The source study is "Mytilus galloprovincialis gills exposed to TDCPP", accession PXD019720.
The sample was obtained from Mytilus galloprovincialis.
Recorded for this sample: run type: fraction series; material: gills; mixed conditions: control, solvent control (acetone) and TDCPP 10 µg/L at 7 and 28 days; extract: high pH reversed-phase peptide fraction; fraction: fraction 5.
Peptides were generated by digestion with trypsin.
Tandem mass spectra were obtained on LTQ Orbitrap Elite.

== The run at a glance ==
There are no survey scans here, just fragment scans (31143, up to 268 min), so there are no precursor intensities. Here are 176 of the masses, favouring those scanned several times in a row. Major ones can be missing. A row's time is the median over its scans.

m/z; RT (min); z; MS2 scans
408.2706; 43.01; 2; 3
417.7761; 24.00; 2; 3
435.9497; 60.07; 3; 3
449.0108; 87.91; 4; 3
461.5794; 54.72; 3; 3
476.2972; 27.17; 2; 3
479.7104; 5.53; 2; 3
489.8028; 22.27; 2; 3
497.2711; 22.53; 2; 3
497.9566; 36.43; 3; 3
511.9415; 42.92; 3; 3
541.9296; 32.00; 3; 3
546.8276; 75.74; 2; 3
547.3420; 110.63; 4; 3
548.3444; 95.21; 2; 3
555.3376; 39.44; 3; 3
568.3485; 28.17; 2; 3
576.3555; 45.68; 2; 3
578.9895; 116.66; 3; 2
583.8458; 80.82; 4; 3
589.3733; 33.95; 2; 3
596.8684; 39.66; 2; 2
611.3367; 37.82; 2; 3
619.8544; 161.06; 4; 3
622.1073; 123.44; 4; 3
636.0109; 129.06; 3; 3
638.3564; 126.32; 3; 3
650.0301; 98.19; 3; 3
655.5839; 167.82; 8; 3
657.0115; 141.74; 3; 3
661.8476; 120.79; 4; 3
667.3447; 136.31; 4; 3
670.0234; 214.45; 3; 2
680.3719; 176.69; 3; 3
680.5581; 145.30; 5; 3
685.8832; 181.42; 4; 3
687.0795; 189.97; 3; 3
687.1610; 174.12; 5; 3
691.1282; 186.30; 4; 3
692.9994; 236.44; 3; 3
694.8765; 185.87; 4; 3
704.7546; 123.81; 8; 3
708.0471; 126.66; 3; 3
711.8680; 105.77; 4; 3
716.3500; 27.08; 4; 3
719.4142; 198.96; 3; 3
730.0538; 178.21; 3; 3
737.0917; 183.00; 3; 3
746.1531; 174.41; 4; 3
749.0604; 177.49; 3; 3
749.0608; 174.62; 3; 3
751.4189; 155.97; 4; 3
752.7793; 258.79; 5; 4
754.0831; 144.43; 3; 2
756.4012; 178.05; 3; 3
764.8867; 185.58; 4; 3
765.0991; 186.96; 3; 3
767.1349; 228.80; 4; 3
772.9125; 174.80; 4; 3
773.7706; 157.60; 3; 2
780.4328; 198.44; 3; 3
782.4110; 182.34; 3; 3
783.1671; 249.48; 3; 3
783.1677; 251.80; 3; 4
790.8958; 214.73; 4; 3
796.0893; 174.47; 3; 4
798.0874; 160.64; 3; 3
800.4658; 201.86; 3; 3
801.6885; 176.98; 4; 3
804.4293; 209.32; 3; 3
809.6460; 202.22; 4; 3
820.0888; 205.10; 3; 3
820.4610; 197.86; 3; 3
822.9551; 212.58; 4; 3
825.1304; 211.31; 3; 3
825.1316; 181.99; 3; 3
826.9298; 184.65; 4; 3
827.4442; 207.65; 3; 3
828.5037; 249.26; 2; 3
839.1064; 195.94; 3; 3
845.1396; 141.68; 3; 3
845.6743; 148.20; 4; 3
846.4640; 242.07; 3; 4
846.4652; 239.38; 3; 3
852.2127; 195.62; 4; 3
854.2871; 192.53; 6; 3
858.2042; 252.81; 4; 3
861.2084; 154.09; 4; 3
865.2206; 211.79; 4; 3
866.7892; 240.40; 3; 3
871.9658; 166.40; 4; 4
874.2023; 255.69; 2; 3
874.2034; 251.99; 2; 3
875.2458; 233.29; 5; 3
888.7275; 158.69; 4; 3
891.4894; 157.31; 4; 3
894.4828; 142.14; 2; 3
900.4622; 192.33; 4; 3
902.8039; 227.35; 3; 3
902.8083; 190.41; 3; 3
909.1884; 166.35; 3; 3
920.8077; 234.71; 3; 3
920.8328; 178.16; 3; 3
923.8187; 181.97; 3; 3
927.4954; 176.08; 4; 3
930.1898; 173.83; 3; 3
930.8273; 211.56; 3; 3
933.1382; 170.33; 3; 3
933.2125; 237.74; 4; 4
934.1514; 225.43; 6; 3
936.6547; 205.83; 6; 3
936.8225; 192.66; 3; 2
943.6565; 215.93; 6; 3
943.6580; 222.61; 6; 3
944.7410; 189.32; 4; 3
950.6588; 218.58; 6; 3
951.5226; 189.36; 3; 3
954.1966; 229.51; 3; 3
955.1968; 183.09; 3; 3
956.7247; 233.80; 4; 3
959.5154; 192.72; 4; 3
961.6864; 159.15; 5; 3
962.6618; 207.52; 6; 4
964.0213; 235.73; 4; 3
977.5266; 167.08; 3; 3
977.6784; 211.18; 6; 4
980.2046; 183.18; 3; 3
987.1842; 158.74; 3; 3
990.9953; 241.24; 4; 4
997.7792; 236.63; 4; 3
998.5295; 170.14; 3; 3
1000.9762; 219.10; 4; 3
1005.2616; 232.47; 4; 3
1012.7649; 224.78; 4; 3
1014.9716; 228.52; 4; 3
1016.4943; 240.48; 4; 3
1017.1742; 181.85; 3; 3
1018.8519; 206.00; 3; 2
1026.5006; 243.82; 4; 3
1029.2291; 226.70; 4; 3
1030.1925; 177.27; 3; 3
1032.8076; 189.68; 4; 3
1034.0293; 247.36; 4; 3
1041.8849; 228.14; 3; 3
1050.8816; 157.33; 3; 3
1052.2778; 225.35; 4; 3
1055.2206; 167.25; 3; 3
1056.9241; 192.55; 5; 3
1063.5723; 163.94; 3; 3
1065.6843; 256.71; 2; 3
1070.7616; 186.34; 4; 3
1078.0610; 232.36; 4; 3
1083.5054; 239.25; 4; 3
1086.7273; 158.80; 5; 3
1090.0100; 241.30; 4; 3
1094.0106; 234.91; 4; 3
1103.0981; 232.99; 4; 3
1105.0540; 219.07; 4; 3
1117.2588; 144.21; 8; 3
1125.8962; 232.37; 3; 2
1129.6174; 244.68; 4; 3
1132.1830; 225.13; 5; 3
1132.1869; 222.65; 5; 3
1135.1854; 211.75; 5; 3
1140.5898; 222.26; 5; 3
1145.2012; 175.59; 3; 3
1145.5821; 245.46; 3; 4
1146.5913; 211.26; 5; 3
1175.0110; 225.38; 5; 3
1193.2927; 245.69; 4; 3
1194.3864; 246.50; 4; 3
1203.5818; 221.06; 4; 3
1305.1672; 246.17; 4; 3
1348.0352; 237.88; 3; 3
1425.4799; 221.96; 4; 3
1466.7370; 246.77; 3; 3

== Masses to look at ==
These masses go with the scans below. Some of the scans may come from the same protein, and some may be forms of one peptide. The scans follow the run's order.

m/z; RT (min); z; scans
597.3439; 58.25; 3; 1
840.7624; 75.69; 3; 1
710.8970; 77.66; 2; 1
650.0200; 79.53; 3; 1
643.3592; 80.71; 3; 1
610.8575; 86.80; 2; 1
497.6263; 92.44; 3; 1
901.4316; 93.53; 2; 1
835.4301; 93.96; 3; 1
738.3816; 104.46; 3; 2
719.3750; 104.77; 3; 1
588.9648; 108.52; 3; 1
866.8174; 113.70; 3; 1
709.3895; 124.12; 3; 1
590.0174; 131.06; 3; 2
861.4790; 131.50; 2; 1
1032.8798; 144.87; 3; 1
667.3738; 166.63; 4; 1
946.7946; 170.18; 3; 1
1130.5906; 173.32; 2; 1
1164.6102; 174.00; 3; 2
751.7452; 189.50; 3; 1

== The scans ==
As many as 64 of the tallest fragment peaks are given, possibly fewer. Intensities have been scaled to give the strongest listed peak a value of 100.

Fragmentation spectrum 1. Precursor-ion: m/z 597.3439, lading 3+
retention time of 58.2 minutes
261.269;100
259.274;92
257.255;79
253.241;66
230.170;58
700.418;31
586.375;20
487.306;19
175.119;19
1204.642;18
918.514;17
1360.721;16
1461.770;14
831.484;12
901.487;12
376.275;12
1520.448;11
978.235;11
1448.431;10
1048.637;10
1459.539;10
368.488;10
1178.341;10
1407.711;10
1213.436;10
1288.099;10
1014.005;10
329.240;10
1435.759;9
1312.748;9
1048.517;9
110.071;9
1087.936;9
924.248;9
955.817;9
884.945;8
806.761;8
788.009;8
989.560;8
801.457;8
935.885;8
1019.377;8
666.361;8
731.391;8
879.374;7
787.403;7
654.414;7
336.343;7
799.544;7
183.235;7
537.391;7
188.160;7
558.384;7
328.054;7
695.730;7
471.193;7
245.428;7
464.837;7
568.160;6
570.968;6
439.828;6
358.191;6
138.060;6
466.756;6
Ions assigned: 175.119 [y1 +R], 831.484 [y5], 918.514 [y6 +S], 989.560 [y7 +A], 1204.642 [y9 +NT], 1360.721 [y11 +GV], 1461.770 [y12 +T], 731.391 [y12^2], 329.240 [b1 +[+229.1629]-V], 487.306 [b3 +TG], 586.375 [b4 +V], 700.418 [b5 +N], 801.457 [b6 +T], 901.487 [y6-NH3], 230.170 [intact tag]
Proposed peptides:
* [+229.1629]-VTGVNTASPDSK[+229.1629]R [firm]

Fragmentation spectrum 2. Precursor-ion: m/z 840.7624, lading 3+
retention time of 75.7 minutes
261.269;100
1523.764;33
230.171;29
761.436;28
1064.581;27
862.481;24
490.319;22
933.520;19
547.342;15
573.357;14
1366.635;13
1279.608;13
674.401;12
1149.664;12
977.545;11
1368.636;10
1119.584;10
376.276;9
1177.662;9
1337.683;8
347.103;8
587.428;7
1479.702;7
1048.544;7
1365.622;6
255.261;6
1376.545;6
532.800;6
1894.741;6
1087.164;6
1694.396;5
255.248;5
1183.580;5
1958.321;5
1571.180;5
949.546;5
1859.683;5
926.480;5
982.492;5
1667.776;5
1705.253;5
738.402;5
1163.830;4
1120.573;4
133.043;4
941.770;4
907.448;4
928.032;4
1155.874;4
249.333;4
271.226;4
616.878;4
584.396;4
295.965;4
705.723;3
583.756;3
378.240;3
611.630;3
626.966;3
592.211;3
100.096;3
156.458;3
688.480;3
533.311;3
Ions assigned: 376.276 [y1 +K[+229.1629]], 490.319 [y2 +N], 738.402 [y4 +TM[+15.9949]], 926.480 [y6 +TS], 1183.580 [y9 +ADA], 587.428 [b1 +[+229.1629]-K[+229.1629]], 688.480 [b2 +T], 977.545 [b4 +C[+57.0215]E], 1064.581 [b5 +S], 532.800 [b5^2], 1177.662 [b6 +I], 1337.683 [b7 +C[+57.0215]], 1523.764 [b9 +AD], 573.357 [y3-CH4SO], 674.401 [y4-CH4SO], 761.436 [y5-CH4SO], 862.481 [y6-CH4SO], 933.520 [y7-CH4SO], 1048.544 [y8-CH4SO], 1119.584 [y9-CH4SO], 1279.608 [y10-CH4SO], 1149.664 [a6], 347.103 [internal C[+57.0215]AD], 133.043 [Imm-C(cam)], 230.171 [intact tag]
Proposed peptides:
* [+229.1629]-K[+229.1629]TC[+57.0215]ESIC[+57.0215]ADATSTM[+15.9949]NK[+229.1629] [firm]

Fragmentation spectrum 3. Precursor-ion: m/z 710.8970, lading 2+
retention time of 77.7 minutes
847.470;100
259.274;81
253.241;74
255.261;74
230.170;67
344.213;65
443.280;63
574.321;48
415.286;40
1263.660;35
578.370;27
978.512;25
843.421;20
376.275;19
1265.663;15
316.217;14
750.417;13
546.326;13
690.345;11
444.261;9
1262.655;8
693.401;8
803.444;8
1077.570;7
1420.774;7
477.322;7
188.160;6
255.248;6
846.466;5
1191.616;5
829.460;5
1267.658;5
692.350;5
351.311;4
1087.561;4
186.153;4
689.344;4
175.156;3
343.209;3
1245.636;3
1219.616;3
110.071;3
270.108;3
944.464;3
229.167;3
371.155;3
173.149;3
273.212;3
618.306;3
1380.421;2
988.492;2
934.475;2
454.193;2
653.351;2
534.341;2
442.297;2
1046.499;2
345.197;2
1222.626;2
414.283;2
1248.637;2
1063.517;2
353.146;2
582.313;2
Ions assigned: 376.275 [y1 +K[+229.1629]], 477.322 [y2 +T], 578.370 [y3 +T], 693.401 [y4 +D], 750.417 [y5 +G], 847.470 [y6 +P], 978.512 [y7 +M], 1077.570 [y8 +V], 344.213 [b1 +[+229.1629]-N], 443.280 [b2 +V], 574.321 [b3 +M], 843.421 [b6 +PGD], 944.464 [b7 +T], 829.460 [y6-H2O], 316.217 [a1], 415.286 [a2], 546.326 [a3], 1420.774 [prec], 270.108 [internal PGD], 371.155 [internal PGDT], 230.170 [intact tag]
Proposed peptides:
* [+229.1629]-NVMPGDTTK[+229.1629] [firm]

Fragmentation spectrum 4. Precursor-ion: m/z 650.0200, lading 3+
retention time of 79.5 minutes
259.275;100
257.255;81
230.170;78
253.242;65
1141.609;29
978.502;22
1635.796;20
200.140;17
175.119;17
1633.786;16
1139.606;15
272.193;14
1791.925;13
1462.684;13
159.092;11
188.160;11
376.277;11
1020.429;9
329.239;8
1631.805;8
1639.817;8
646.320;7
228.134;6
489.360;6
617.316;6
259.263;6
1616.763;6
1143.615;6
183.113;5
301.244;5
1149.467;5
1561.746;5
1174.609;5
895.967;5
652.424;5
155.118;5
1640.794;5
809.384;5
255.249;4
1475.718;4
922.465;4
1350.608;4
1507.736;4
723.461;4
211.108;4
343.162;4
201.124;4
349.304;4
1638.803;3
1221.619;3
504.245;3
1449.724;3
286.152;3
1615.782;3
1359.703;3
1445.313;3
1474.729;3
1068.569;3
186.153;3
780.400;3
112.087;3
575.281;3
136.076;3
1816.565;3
Ions assigned: 175.119 [y1 +R], 617.316 [y4 +QWQ], 1020.429 [y7 +C[+57.0215]NE], 1149.467 [y8 +E], 329.239 [b1 +[+229.1629]-V], 286.152 [y2-NH3], 301.244 [a1], 112.087 [Imm-R-NH3], 159.092 [Imm-W], 230.170 [intact tag]
Proposed peptides:
* [+229.1629]-VIK[+229.1629]EC[+57.0215]NEQWQR [good]

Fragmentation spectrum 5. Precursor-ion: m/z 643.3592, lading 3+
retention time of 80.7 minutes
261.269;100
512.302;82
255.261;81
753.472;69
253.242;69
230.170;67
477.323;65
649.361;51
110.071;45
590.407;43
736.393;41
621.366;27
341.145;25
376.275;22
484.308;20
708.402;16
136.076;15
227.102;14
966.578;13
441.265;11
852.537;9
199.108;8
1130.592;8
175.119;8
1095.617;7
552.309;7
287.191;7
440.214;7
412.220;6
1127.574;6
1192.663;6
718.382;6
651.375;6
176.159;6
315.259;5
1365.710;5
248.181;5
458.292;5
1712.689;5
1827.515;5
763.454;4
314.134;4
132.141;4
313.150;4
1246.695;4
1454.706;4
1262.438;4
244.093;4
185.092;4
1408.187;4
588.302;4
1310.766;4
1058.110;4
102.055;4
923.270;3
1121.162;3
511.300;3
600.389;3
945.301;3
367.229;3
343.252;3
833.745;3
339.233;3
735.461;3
Ions assigned: 376.275 [y1 +K[+229.1629]], 477.323 [y2 +T], 590.407 [y3 +I], 753.472 [y4 +Y], 852.537 [y5 +V], 966.578 [y6 +N], 1095.617 [y7 +E], 287.191 [b1 +[+229.1629]-G], 441.265 [b3 +PG], 512.302 [b4 +A], 649.361 [b5 +H], 736.393 [b6 +S], 588.302 [b10^2], 735.461 [y4-H2O], 718.382 [b6-H2O], 484.308 [a4], 621.366 [a5], 708.402 [a6], 185.092 [internal SP], 199.108 [internal PE-CO], 227.102 [internal PE], 244.093 [internal EN], 314.134 [internal SPE], 341.145 [internal PEN], 440.214 [internal PENV], 102.055 [Imm-E], 110.071 [Imm-H], 136.076 [Imm-Y], 230.170 [intact tag]
Proposed peptides:
* [+229.1629]-GPGAHSPENVYITK[+229.1629] [firm]

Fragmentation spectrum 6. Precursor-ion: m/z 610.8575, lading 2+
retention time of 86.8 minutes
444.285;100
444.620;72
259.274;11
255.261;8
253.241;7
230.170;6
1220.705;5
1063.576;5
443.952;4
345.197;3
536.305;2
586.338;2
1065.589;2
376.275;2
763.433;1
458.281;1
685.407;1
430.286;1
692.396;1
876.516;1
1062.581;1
Ions assigned: 376.275 [y1 +K[+229.1629]], 536.305 [y2 +C[+57.0215]], 692.396 [y4 +GV], 763.433 [y5 +A], 876.516 [y6 +L], 345.197 [b1 +[+229.1629]-D], 458.281 [b2 +L], 586.338 [b4 +AG], 685.407 [b5 +V], 430.286 [a2], 1220.705 [prec], 230.170 [intact tag]
Proposed peptides:
* [+229.1629]-DLAGVC[+57.0215]K[+229.1629] [good]

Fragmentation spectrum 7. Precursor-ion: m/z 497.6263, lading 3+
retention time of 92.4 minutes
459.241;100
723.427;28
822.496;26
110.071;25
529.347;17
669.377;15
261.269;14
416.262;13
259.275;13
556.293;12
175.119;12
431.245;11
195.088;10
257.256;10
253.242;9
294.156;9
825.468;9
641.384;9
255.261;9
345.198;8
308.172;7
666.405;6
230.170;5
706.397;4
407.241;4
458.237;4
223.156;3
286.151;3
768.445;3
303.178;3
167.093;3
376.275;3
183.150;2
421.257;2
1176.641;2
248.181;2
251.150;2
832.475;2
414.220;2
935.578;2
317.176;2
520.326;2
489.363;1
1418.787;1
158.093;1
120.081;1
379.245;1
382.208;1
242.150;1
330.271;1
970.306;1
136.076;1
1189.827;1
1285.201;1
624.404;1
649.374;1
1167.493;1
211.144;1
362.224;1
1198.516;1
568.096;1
Ions assigned: 175.119 [y1 +R], 303.178 [y2 +Q], 416.262 [y3 +I], 529.347 [y4 +I], 666.405 [y5 +H], 723.427 [y6 +G], 822.496 [y7 +V], 935.578 [y8 +I], 345.198 [b1 +[+229.1629]-D], 459.241 [b2 +N], 556.293 [b3 +P], 669.377 [b4 +I], 768.445 [b5 +V], 825.468 [b6 +G], 158.093 [y1-NH3], 286.151 [y2-NH3], 649.374 [y5-NH3], 706.397 [y6-NH3], 431.245 [a2], 641.384 [a4], 167.093 [internal GH-CO], 183.150 [internal PI-CO], 195.088 [internal GH], 211.144 [internal PI], 223.156 [internal HI-CO], 242.150 [internal IQ], 251.150 [internal HI], 294.156 [internal VGH], 308.172 [internal GHI], 407.241 [internal IVGH], 421.257 [internal GHII], 110.071 [Imm-H], 230.170 [intact tag]
Proposed peptides:
* [+229.1629]-DNPIVGHIIQR [firm]

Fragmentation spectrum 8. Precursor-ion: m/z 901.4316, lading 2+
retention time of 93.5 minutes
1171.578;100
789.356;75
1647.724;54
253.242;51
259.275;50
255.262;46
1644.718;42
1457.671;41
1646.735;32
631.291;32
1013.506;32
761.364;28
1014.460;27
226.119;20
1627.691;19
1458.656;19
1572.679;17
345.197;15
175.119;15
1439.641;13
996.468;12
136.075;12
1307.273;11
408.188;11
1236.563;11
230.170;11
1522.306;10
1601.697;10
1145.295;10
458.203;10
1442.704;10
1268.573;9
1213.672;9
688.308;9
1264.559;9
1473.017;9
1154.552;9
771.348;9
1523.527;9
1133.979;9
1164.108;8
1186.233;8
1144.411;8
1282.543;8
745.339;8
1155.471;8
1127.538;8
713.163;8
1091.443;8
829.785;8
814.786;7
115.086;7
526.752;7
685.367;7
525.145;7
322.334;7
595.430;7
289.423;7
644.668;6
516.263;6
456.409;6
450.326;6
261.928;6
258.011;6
Ions assigned: 175.119 [y1 +R], 1013.506 [y8], 1171.578 [y10 +GT], 1457.671 [y13 +GND], 345.197 [b1 +[+229.1629]-D], 516.263 [b3 +GN], 631.291 [b4 +D], 688.308 [b5 +G], 789.356 [b6 +T], 1014.460 [b8 +PQ], 1264.559 [b10 +YS], 408.188 [y3-NH3], 1154.552 [y10-NH3], 1268.573 [y11-H2O], 1439.641 [y13-H2O], 771.348 [b6-H2O], 996.468 [b8-H2O], 761.364 [a6], 1236.563 [a10], 136.075 [Imm-Y], 230.170 [intact tag]
Proposed peptides:
* [+229.1629]-DGNDGTPQYSLYSR [firm]

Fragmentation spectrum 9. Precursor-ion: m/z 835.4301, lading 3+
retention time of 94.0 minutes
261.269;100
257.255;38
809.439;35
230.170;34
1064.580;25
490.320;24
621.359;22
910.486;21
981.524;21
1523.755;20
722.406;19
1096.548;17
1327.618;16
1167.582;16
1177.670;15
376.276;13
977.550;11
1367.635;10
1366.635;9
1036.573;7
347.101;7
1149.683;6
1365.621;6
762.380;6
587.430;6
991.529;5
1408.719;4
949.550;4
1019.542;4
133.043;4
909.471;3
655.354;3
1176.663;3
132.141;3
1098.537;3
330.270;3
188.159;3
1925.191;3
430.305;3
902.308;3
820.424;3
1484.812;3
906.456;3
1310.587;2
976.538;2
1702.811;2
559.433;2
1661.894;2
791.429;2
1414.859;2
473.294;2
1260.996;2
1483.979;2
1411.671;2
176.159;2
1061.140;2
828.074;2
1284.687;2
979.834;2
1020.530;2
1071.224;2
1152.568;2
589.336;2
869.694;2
Compared with scan 2, the neutral mass is about 16.00 Da lighter. Shared peaks include scan 2's b1, b4, b5, b6, b9, y1 and y2. Shifted by that mass: scan 2's y4 to 722.406, y6 to 910.486, y9 to 1167.582.
Ions assigned: 376.276 [y1 +K[+229.1629]], 490.320 [y2 +N], 621.359 [y3 +M], 722.406 [y4 +T], 809.439 [y5 +S], 910.486 [y6 +T], 981.524 [y7 +A], 1096.548 [y8 +D], 1167.582 [y9 +A], 1327.618 [y10 +C[+57.0215]], 587.430 [b1 +[+229.1629]-K[+229.1629]], 977.550 [b4 +TC[+57.0215]E], 1064.580 [b5 +S], 1177.670 [b6 +I], 589.336 [b6^2], 1408.719 [b8 +C[+57.0215]A], 1523.755 [b9 +D], 762.380 [b9^2], 473.294 [y2-NH3], 791.429 [y5-H2O], 1310.587 [y10-NH3], 559.433 [a1], 949.550 [a4], 347.101 [internal C[+57.0215]AD], 133.043 [Imm-C(cam)], 230.170 [intact tag]
Proposed peptides:
* [+229.1629]-K[+229.1629]TC[+57.0215]ESIC[+57.0215]ADATSTMNK[+229.1629] [firm]

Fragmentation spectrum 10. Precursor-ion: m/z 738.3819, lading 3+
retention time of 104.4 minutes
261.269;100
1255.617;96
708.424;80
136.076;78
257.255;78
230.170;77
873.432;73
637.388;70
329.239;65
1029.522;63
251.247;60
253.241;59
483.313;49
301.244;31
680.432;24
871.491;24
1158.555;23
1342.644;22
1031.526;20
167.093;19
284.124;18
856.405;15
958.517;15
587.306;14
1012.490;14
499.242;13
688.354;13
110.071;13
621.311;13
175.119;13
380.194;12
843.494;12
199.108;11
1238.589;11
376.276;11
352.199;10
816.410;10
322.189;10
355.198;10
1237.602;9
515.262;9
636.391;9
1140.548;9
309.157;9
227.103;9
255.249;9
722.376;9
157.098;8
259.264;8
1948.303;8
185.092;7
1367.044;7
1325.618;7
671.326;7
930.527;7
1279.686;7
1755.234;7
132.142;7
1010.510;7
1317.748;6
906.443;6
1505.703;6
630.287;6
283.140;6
Ions assigned: 175.119 [y1 +R], 322.189 [y2 +F], 587.306 [y4 +AH[+57.0215]], 688.354 [y5 +T], 816.410 [y6 +Q], 873.432 [y7 +G], 1029.522 [y9 +GV], 515.262 [y9^2], 1158.555 [y10 +E], 1255.617 [y11 +P], 1342.644 [y12 +S], 1505.703 [y13 +Y], 329.239 [b1 +[+229.1629]-V], 483.313 [b3 +PG], 637.388 [b5 +PG], 708.424 [b6 +A], 871.491 [b7 +Y], 958.517 [b8 +S], 499.242 [y3-NH3], 671.326 [y5-NH3], 856.405 [y7-NH3], 1012.490 [y9-NH3], 1140.548 [y10-H2O], 1237.602 [y11-H2O], 1238.589 [y11-NH3], 1325.618 [y12-NH3], 301.244 [a1], 680.432 [a6], 843.494 [a7], 930.527 [a8], 157.098 [internal GV], 185.092 [internal SP], 199.108 [internal PE-CO], 227.103 [internal PE], 283.140 [internal GPGA], 284.124 [internal PEG], 309.157 [internal PGPG], 380.194 [internal PGPGA], 110.071 [Imm-H], 136.076 [Imm-Y], 230.170 [intact tag]
Proposed peptides:
* [+229.1629]-VPGPGAYSPEGVGQTAH[+57.0215]FR [fair]

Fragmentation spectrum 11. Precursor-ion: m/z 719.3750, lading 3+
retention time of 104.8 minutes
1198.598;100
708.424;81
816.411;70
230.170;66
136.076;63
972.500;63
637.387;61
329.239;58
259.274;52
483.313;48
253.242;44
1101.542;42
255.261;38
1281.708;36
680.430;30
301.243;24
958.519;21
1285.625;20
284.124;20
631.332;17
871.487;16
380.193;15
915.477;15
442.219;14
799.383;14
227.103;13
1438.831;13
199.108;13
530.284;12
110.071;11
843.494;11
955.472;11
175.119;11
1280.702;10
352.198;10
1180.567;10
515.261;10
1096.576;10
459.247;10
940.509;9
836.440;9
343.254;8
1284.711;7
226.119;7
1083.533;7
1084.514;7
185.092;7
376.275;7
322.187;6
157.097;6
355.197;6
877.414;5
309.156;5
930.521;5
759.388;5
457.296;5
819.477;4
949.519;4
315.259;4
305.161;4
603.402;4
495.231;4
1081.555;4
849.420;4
Ions assigned: 175.119 [y1 +R], 322.187 [y2 +F], 459.247 [y3 +H], 530.284 [y4 +A], 631.332 [y5 +T], 759.388 [y6 +Q], 816.411 [y7 +G], 915.477 [y8 +V], 972.500 [y9 +G], 1101.542 [y10 +E], 1198.598 [y11 +P], 1285.625 [y12 +S], 329.239 [b1 +[+229.1629]-V], 483.313 [b3 +PG], 637.387 [b5 +PG], 708.424 [b6 +A], 871.487 [b7 +Y], 958.519 [b8 +S], 305.161 [y2-NH3], 442.219 [y3-NH3], 799.383 [y7-NH3], 955.472 [y9-NH3], 1083.533 [y10-H2O], 1084.514 [y10-NH3], 940.509 [b8-H2O], 301.243 [a1], 680.430 [a6], 843.494 [a7], 930.521 [a8], 157.097 [internal GV], 185.092 [internal SP], 199.108 [internal PE-CO], 226.119 [internal PGA], 227.103 [internal PE], 284.124 [internal PEG], 309.156 [internal PGPG], 380.193 [internal PGPGA], 110.071 [Imm-H], 136.076 [Imm-Y], 230.170 [intact tag]
Proposed peptides:
* [+229.1629]-VPGPGAYSPEGVGQTAHFR [firm]

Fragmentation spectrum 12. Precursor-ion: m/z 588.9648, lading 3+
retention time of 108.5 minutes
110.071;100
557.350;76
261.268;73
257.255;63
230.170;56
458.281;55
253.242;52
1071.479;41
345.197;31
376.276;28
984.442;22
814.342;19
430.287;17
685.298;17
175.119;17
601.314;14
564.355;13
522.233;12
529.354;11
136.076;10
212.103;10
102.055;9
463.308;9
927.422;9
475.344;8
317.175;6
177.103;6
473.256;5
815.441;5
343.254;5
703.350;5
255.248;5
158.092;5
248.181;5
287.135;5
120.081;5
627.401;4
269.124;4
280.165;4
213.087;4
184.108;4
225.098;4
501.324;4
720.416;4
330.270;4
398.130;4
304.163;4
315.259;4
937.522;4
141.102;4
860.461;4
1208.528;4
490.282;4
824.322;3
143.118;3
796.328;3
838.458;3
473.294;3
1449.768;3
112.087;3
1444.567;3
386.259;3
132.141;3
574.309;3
Ions assigned: 175.119 [y1 +R], 304.163 [y2 +E], 522.233 [y4 +SM], 685.298 [y5 +Y], 814.342 [y6 +E], 927.422 [y7 +L], 984.442 [y8 +G], 1071.479 [y9 +S], 1208.528 [y10 +H], 345.197 [b1 +[+229.1629]-D], 458.281 [b2 +I], 557.350 [b3 +V], 838.458 [b6 +HSG], 158.092 [y1-NH3], 287.135 [y2-NH3], 796.328 [y6-H2O], 430.287 [a2], 529.354 [a3], 225.098 [internal HS], 102.055 [Imm-E], 110.071 [Imm-H], 112.087 [Imm-R-NH3], 136.076 [Imm-Y], 230.170 [intact tag]
Proposed peptides:
* [+229.1629]-DIVHSGLEYSMER [firm]

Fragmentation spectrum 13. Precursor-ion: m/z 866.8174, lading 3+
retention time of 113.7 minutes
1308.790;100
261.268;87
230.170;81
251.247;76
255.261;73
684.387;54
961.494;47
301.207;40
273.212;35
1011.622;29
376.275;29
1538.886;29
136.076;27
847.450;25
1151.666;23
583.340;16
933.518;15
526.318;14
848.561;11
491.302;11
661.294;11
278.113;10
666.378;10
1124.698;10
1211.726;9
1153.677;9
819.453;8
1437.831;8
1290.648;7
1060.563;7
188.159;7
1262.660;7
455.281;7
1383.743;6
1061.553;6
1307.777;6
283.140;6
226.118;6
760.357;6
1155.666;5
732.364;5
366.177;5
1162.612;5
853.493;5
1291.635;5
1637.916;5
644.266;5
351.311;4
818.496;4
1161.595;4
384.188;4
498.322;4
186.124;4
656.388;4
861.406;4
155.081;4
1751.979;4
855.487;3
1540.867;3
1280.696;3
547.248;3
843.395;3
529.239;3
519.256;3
Ions assigned: 376.275 [y1 +K[+229.1629]], 491.302 [y2 +D], 848.561 [y3 +K[+229.1629]], 1011.622 [y4 +Y], 1124.698 [y5 +I], 1308.790 [y7 +PS], 1437.831 [y8 +E], 1538.886 [y9 +T], 1751.979 [y11 +NV], 301.207 [b1 +[+229.1629]-A], 455.281 [b3 +PG], 526.318 [b4 +A], 583.340 [b5 +G], 684.387 [b6 +T], 847.450 [b7 +Y], 961.494 [b8 +N], 1060.563 [b9 +V], 1290.648 [b11 +TE], 666.378 [b6-H2O], 273.212 [a1], 498.322 [a4], 656.388 [a6], 819.453 [a7], 1262.660 [a11], 155.081 [internal PG], 226.118 [internal PGA], 278.113 [internal YN], 283.140 [internal PGAG], 384.188 [internal PGAGT], 547.248 [internal PGAGTY], 818.496 [internal PSIYK[+229.1629]], 933.518 [internal PSIYK[+229.1629]D], 136.076 [Imm-Y], 230.170 [intact tag]
Proposed peptides:
* [+229.1629]-APGAGTYNVTEPSIYK[+229.1629]DK[+229.1629] [firm]

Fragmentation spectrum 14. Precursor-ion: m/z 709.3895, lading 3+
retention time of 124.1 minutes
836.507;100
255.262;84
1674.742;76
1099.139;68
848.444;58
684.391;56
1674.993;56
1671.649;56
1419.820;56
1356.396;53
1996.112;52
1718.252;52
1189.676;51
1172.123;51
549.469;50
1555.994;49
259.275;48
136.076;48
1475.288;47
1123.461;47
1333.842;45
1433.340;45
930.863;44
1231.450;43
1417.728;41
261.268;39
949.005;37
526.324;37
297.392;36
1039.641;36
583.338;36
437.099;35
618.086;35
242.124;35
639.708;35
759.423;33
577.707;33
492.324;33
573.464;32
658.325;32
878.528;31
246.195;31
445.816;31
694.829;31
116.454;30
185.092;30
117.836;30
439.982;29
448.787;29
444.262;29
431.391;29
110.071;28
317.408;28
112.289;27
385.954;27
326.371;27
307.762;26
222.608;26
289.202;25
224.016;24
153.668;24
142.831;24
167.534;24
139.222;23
Against scan 13, this peptide measures about 472.28 Da lighter. The peaks in common include scan 13's b4, b5 and b6. Moved by the same mass: scan 13's y7 to 836.507 (y5 here).
Ions assigned: 836.507 [y5], 526.324 [b4], 583.338 [b5 +G], 684.391 [b6 +T], 136.076 [Imm-Y]
Proposed peptides:
* [+229.1629]-APGAGTYNVTEPSIYK[+229.1629] [good]

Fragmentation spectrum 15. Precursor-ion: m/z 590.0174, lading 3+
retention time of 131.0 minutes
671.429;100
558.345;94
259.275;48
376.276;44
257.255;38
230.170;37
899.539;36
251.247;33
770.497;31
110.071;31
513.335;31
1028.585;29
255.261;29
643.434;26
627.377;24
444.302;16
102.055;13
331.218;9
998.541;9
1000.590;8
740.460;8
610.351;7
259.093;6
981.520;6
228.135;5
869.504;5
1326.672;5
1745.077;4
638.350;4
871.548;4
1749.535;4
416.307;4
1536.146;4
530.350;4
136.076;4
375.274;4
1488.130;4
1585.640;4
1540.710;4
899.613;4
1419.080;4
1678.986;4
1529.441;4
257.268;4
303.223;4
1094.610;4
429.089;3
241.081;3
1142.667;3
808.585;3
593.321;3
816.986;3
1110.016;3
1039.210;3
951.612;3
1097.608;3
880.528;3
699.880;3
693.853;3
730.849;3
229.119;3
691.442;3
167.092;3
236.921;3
Ions assigned: 376.276 [y1 +K[+229.1629]], 513.335 [y2 +H], 627.377 [y3 +N], 740.460 [y4 +L], 869.504 [y5 +E], 998.541 [y6 +E], 1097.608 [y7 +V], 331.218 [b1 +[+229.1629]-T], 444.302 [b2 +L], 558.345 [b3 +N], 671.429 [b4 +L], 770.497 [b5 +V], 899.539 [b6 +E], 1028.585 [b7 +E], 610.351 [y3-NH3], 981.520 [y6-NH3], 303.223 [a1], 416.307 [a2], 530.350 [a3], 643.434 [a4], 871.548 [a6], 1000.590 [a7], 228.135 [internal LN], 229.119 [internal VE], 241.081 [internal EE-H2O], 259.093 [internal EE], 102.055 [Imm-E], 110.071 [Imm-H], 230.170 [intact tag]
Proposed peptides:
* [+229.1629]-TLNLVEELNHK[+229.1629] [firm]

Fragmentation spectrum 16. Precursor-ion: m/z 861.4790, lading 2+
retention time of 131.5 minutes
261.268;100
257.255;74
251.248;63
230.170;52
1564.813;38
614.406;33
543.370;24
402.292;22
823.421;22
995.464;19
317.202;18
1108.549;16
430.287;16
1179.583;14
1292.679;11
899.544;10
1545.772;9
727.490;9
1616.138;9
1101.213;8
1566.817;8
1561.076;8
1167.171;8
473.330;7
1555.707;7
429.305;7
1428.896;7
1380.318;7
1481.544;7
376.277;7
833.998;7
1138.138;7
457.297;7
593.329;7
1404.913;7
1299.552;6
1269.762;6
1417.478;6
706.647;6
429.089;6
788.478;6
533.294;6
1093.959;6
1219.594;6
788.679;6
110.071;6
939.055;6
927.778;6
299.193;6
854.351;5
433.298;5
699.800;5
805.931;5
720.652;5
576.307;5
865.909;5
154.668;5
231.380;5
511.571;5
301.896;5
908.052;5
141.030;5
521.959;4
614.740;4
Ions assigned: 376.277 [y1 +K[+229.1629]], 433.298 [y2 +G], 593.329 [y3 +C[+57.0215]], 823.421 [y5 +TE], 995.464 [y7 +GD], 1108.549 [y8 +L], 1179.583 [y9 +A], 1292.679 [y10 +L], 317.202 [b1 +[+229.1629]-S], 430.287 [b2 +I], 543.370 [b3 +L], 614.406 [b4 +A], 727.490 [b5 +L], 899.544 [b7 +GD], 576.307 [y3-NH3], 402.292 [a2], 230.170 [intact tag]
Proposed peptides:
* [+229.1629]-SILALGDTEC[+57.0215]GK[+229.1629] [firm]

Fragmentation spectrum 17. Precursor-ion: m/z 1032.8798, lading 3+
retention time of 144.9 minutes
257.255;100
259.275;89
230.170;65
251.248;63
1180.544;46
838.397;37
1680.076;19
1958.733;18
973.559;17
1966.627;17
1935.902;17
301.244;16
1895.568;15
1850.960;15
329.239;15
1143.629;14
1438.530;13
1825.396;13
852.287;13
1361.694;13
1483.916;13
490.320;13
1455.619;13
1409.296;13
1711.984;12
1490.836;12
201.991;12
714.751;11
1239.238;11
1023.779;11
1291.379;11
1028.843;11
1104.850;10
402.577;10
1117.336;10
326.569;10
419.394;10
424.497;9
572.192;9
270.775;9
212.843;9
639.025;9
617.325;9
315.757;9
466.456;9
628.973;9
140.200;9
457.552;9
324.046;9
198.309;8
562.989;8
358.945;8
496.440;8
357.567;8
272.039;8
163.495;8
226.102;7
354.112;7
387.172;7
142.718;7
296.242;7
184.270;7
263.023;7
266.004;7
Ions assigned: 490.320 [y2 +NK[+229.1629]], 973.559 [y6], 329.239 [b1 +[+229.1629]-V], 838.397 [b5], 1180.544 [b8 +IND], 301.244 [a1], 230.170 [intact tag]
Proposed peptides:
* [+229.1629]-VSFC[+57.0215]DINDEGGK[+229.1629]ETLQNLQNK[+229.1629] [good]

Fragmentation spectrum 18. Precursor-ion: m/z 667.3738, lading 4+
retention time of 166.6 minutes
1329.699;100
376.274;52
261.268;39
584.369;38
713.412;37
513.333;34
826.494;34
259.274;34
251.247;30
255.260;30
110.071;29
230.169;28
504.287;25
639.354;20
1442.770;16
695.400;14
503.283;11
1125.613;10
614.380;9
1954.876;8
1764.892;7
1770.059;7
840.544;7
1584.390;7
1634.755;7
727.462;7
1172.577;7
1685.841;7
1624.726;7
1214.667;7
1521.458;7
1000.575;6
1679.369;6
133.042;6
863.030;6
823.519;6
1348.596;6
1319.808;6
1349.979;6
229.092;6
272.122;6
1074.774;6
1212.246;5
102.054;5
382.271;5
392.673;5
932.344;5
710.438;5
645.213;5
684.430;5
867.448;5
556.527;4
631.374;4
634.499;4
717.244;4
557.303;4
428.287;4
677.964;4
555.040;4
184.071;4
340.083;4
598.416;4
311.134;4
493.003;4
Ions assigned: 376.274 [y1 +K[+229.1629]], 513.333 [y2 +H], 584.369 [y3 +A], 713.412 [y4 +E], 826.494 [y5 +L], 1125.613 [y8 +NNA], 614.380 [b3 +[+229.1629]-RVE], 727.462 [b4 +I], 840.544 [b5 +L], 1000.575 [b6 +C[+57.0215]], 1214.667 [b8 +VD], 1329.699 [b9 +D], 1442.770 [b10 +L], 695.400 [y4-H2O], 710.438 [b4-NH3], 823.519 [b5-NH3], 229.092 [internal NN], 102.054 [Imm-E], 110.071 [Imm-H], 133.042 [Imm-C(cam)], 230.169 [intact tag]
Proposed peptides:
* [+229.1629]-RVEILC[+57.0215]VDDLVNNALEAHK[+229.1629] [firm]

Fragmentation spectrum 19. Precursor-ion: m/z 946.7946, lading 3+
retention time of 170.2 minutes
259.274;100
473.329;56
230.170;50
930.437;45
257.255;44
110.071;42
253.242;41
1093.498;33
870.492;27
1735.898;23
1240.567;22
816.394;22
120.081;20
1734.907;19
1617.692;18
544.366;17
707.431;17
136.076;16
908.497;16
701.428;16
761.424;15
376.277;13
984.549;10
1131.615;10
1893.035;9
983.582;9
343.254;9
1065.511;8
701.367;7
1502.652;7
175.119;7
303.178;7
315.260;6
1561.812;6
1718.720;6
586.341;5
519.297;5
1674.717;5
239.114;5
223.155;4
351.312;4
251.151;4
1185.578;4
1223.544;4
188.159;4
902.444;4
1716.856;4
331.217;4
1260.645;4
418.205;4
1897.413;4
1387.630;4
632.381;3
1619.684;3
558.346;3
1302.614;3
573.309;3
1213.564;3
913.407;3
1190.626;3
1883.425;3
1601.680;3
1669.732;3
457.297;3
Ions assigned: 376.277 [y1 +K[+229.1629]], 473.329 [y2 +P], 544.366 [y3 +A], 707.431 [y4 +Y], 870.492 [y5 +Y], 983.582 [y6 +L], 343.254 [b1 +[+229.1629]-I], 457.297 [b2 +N], 586.341 [b3 +E], 701.367 [b4 +D], 816.394 [b5 +D], 930.437 [b6 +N], 1093.498 [b7 +Y], 1240.567 [b8 +F], 1387.630 [b9 +F], 1502.652 [b10 +D], 1617.692 [b11 +D], 913.407 [b6-NH3], 1223.544 [b8-NH3], 315.260 [a1], 558.346 [a3], 902.444 [a6], 1065.511 [a7], 223.155 [internal HL-CO], 239.114 [internal TH], 251.151 [internal HL], 110.071 [Imm-H], 120.081 [Imm-F], 136.076 [Imm-Y], 230.170 [intact tag]
Proposed peptides:
* [+229.1629]-INEDDNYFFDDTHLYYAPK[+229.1629] [firm]

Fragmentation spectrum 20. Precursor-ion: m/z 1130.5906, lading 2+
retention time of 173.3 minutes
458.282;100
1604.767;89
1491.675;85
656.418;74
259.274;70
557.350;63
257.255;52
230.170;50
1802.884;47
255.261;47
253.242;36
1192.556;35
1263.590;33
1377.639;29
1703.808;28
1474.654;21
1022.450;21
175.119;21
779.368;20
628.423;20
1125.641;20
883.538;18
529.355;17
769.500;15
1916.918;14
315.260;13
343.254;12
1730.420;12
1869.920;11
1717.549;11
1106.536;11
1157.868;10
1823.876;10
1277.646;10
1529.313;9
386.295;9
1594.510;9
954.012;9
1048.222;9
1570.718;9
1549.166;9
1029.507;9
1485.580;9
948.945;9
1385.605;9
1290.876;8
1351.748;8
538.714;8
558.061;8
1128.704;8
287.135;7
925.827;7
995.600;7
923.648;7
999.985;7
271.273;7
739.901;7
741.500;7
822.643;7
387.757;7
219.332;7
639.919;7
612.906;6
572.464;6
Ions assigned: 175.119 [y1 +R], 779.368 [y6], 1022.450 [y9 +GGE], 1192.556 [y11 +GI], 1263.590 [y12 +A], 1377.639 [y13 +N], 1491.675 [y14 +N], 1604.767 [y15 +I], 1703.808 [y16 +V], 1802.884 [y17 +V], 343.254 [b1 +[+229.1629]-L], 458.282 [b2 +D], 557.350 [b3 +V], 656.418 [b4 +V], 769.500 [b5 +I], 883.538 [b6 +N], 1125.641 [b9 +NAG], 287.135 [y2-NH3], 1474.654 [y14-NH3], 315.260 [a1], 529.355 [a3], 628.423 [a4], 741.500 [a5], 230.170 [intact tag]
Proposed peptides:
* [+229.1629]-LDVVINNAGIGGETTSWER [firm]

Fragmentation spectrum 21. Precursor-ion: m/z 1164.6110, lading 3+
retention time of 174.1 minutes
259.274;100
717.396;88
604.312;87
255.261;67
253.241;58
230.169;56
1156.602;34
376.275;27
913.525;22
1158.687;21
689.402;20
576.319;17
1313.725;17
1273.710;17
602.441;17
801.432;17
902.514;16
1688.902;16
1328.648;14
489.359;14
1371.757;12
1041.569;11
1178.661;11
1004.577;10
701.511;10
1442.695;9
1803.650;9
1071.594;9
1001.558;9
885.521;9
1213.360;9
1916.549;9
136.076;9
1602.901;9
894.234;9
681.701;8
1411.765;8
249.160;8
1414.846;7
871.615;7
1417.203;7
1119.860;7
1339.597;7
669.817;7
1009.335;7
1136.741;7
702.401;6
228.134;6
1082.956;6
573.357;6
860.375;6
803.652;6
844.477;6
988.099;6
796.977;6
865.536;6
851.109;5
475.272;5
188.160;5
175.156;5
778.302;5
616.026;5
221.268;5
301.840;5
Ions assigned: 376.275 [y1 +K[+229.1629]], 801.432 [y4 +FYD], 1158.687 [y5 +K[+229.1629]], 1273.710 [y6 +D], 475.272 [b3 +[+229.1629]-STG], 604.312 [b4 +E], 717.396 [b5 +L], 913.525 [b7 +PV], 1041.569 [b8 +Q], 1156.602 [b9 +D], 1328.648 [b11 +GD], 1442.695 [b12 +N], 576.319 [a4], 689.402 [a5], 885.521 [a7], 136.076 [Imm-Y], 230.169 [intact tag]
Proposed peptides:
* [+229.1629]-STGELPVQDGDNLTFSQTVDK[+229.1629]FYDK[+229.1629] [firm]

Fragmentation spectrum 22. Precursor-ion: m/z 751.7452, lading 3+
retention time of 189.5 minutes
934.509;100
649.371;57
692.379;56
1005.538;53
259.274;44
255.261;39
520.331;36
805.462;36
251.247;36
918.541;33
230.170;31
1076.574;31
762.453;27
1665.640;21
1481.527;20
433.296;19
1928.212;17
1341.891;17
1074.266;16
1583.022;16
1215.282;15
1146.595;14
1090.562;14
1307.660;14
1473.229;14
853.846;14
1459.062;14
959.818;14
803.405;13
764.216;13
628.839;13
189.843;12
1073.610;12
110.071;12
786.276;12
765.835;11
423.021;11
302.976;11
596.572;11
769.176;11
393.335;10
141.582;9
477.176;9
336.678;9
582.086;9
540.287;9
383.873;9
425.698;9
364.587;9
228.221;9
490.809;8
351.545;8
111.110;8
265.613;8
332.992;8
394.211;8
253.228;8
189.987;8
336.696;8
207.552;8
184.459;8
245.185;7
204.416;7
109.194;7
Ions assigned: 433.296 [y2 +GK[+229.1629]], 520.331 [y3 +S], 649.371 [y4 +E], 762.453 [y5 +I], 918.541 [y7 +GV], 692.379 [b4], 805.462 [b5 +L], 934.509 [b6 +E], 1005.538 [b7 +A], 1076.574 [b8 +A], 230.170 [intact tag]
Proposed peptides:
* [+229.1629]-FVESLEAAC[+57.0215]VGVIESGK[+229.1629] [firm]

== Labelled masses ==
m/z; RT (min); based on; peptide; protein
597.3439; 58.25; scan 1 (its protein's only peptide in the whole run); [+229.1629]-VTGVNTASPDSK[+229.1629]R; Ran-binding protein 3 (A0A8B6GXA0) (rests on one peptide)
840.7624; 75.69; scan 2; [+229.1629]-K[+229.1629]TC[+57.0215]ESIC[+57.0215]ADATSTM[+15.9949]NK[+229.1629]; Secreted protein (A0A8B6EPU2)
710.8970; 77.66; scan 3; [+229.1629]-NVMPGDTTK[+229.1629]; Outer dense fiber protein 3 (A0A8B6DGA0)
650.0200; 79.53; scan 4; [+229.1629]-VIK[+229.1629]EC[+57.0215]NEQWQR; Inorganic pyrophosphatase (A0A8B6HD25)
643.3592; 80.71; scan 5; [+229.1629]-GPGAHSPENVYITK[+229.1629]; a variant or close relative of Outer dense fiber protein 3 (A0A8B6DGA0)
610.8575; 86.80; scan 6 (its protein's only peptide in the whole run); [+229.1629]-DLAGVC[+57.0215]K[+229.1629]; CYTH domain-containing protein (A0A8B6CSL9) (rests on one peptide)
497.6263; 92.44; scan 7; [+229.1629]-DNPIVGHIIQR; Sperm flagellar protein 2 (A0A8B6BM01)
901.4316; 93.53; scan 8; [+229.1629]-DGNDGTPQYSLYSR; Outer dense fiber protein 3 (A0A8B6DGA0)
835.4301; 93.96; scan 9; [+229.1629]-K[+229.1629]TC[+57.0215]ESIC[+57.0215]ADATSTMNK[+229.1629]; Secreted protein (A0A8B6EPU2)
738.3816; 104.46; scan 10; [+229.1629]-VPGPGAYSPEGVGQTAH[+57.0215]FR (uncertain); Outer dense fiber protein 3 (A0A8B6DGA0), if the peptide is right
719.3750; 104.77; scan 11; [+229.1629]-VPGPGAYSPEGVGQTAHFR; Outer dense fiber protein 3 (A0A8B6DGA0)
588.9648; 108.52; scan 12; [+229.1629]-DIVHSGLEYSMER; glutamate dehydrogenase [NAD(P)(+)] (A0A8B6DR79)
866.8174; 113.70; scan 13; [+229.1629]-APGAGTYNVTEPSIYK[+229.1629]DK[+229.1629]; Outer dense fiber protein 3 (A0A8B6DGA0)
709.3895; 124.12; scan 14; [+229.1629]-APGAGTYNVTEPSIYK[+229.1629]; Outer dense fiber protein 3 (A0A8B6DGA0)
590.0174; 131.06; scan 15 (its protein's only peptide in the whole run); [+229.1629]-TLNLVEELNHK[+229.1629]; G domain-containing protein (A0A8B6F405) (rests on one peptide)
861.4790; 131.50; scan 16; [+229.1629]-SILALGDTEC[+57.0215]GK[+229.1629]; Dynein light intermediate chain (A0A8B6F4T0)
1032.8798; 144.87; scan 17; [+229.1629]-VSFC[+57.0215]DINDEGGK[+229.1629]ETLQNLQNK[+229.1629]; 15-hydroxyprostaglandin dehydrogenase [NAD(+)] (A0A8B6E0Z9)
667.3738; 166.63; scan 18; [+229.1629]-RVEILC[+57.0215]VDDLVNNALEAHK[+229.1629]; Sperm flagellar protein 2 (A0A8B6BM01)
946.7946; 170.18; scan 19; [+229.1629]-INEDDNYFFDDTHLYYAPK[+229.1629]; Uncharacterized protein (A0A8B6C383)
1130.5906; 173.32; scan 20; [+229.1629]-LDVVINNAGIGGETTSWER; 15-hydroxyprostaglandin dehydrogenase [NAD(+)] (A0A8B6E0Z9)
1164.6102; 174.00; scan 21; [+229.1629]-STGELPVQDGDNLTFSQTVDK[+229.1629]FYDK[+229.1629]; glutamate dehydrogenase [NAD(P)(+)] (A0A8B6DR79)
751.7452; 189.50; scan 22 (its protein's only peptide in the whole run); [+229.1629]-FVESLEAAC[+57.0215]VGVIESGK[+229.1629]; isocitrate dehydrogenase (NADP(+)) (A0A8B6C864) (rests on one peptide)

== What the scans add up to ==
- Scans 3, 5, 8, 11, 13 and 14: 6 peptides of Outer dense fiber protein 3 (MGAL_10B080979, A0A8B6DGA0) or of its close relatives. Scan 10 may belong here too.
- Scans 7 and 18: 2 peptides of Sperm flagellar protein 2 (MGAL_10B022787, A0A8B6BM01). These scans cover residues 529-539 and 585-603 of its 1887 residues.
- Scans 12 and 21: 2 peptides of glutamate dehydrogenase [NAD(P)(+)] (MGAL_10B037537, A0A8B6DR79). These scans cover residues 36-60 and 488-500 of its 542 residues.
- Scans 17 and 20: 2 peptides of 15-hydroxyprostaglandin dehydrogenase [NAD(+)] (MGAL_10B088488, A0A8B6E0Z9). These scans cover residues 33-53 and 86-104 of its 262 residues.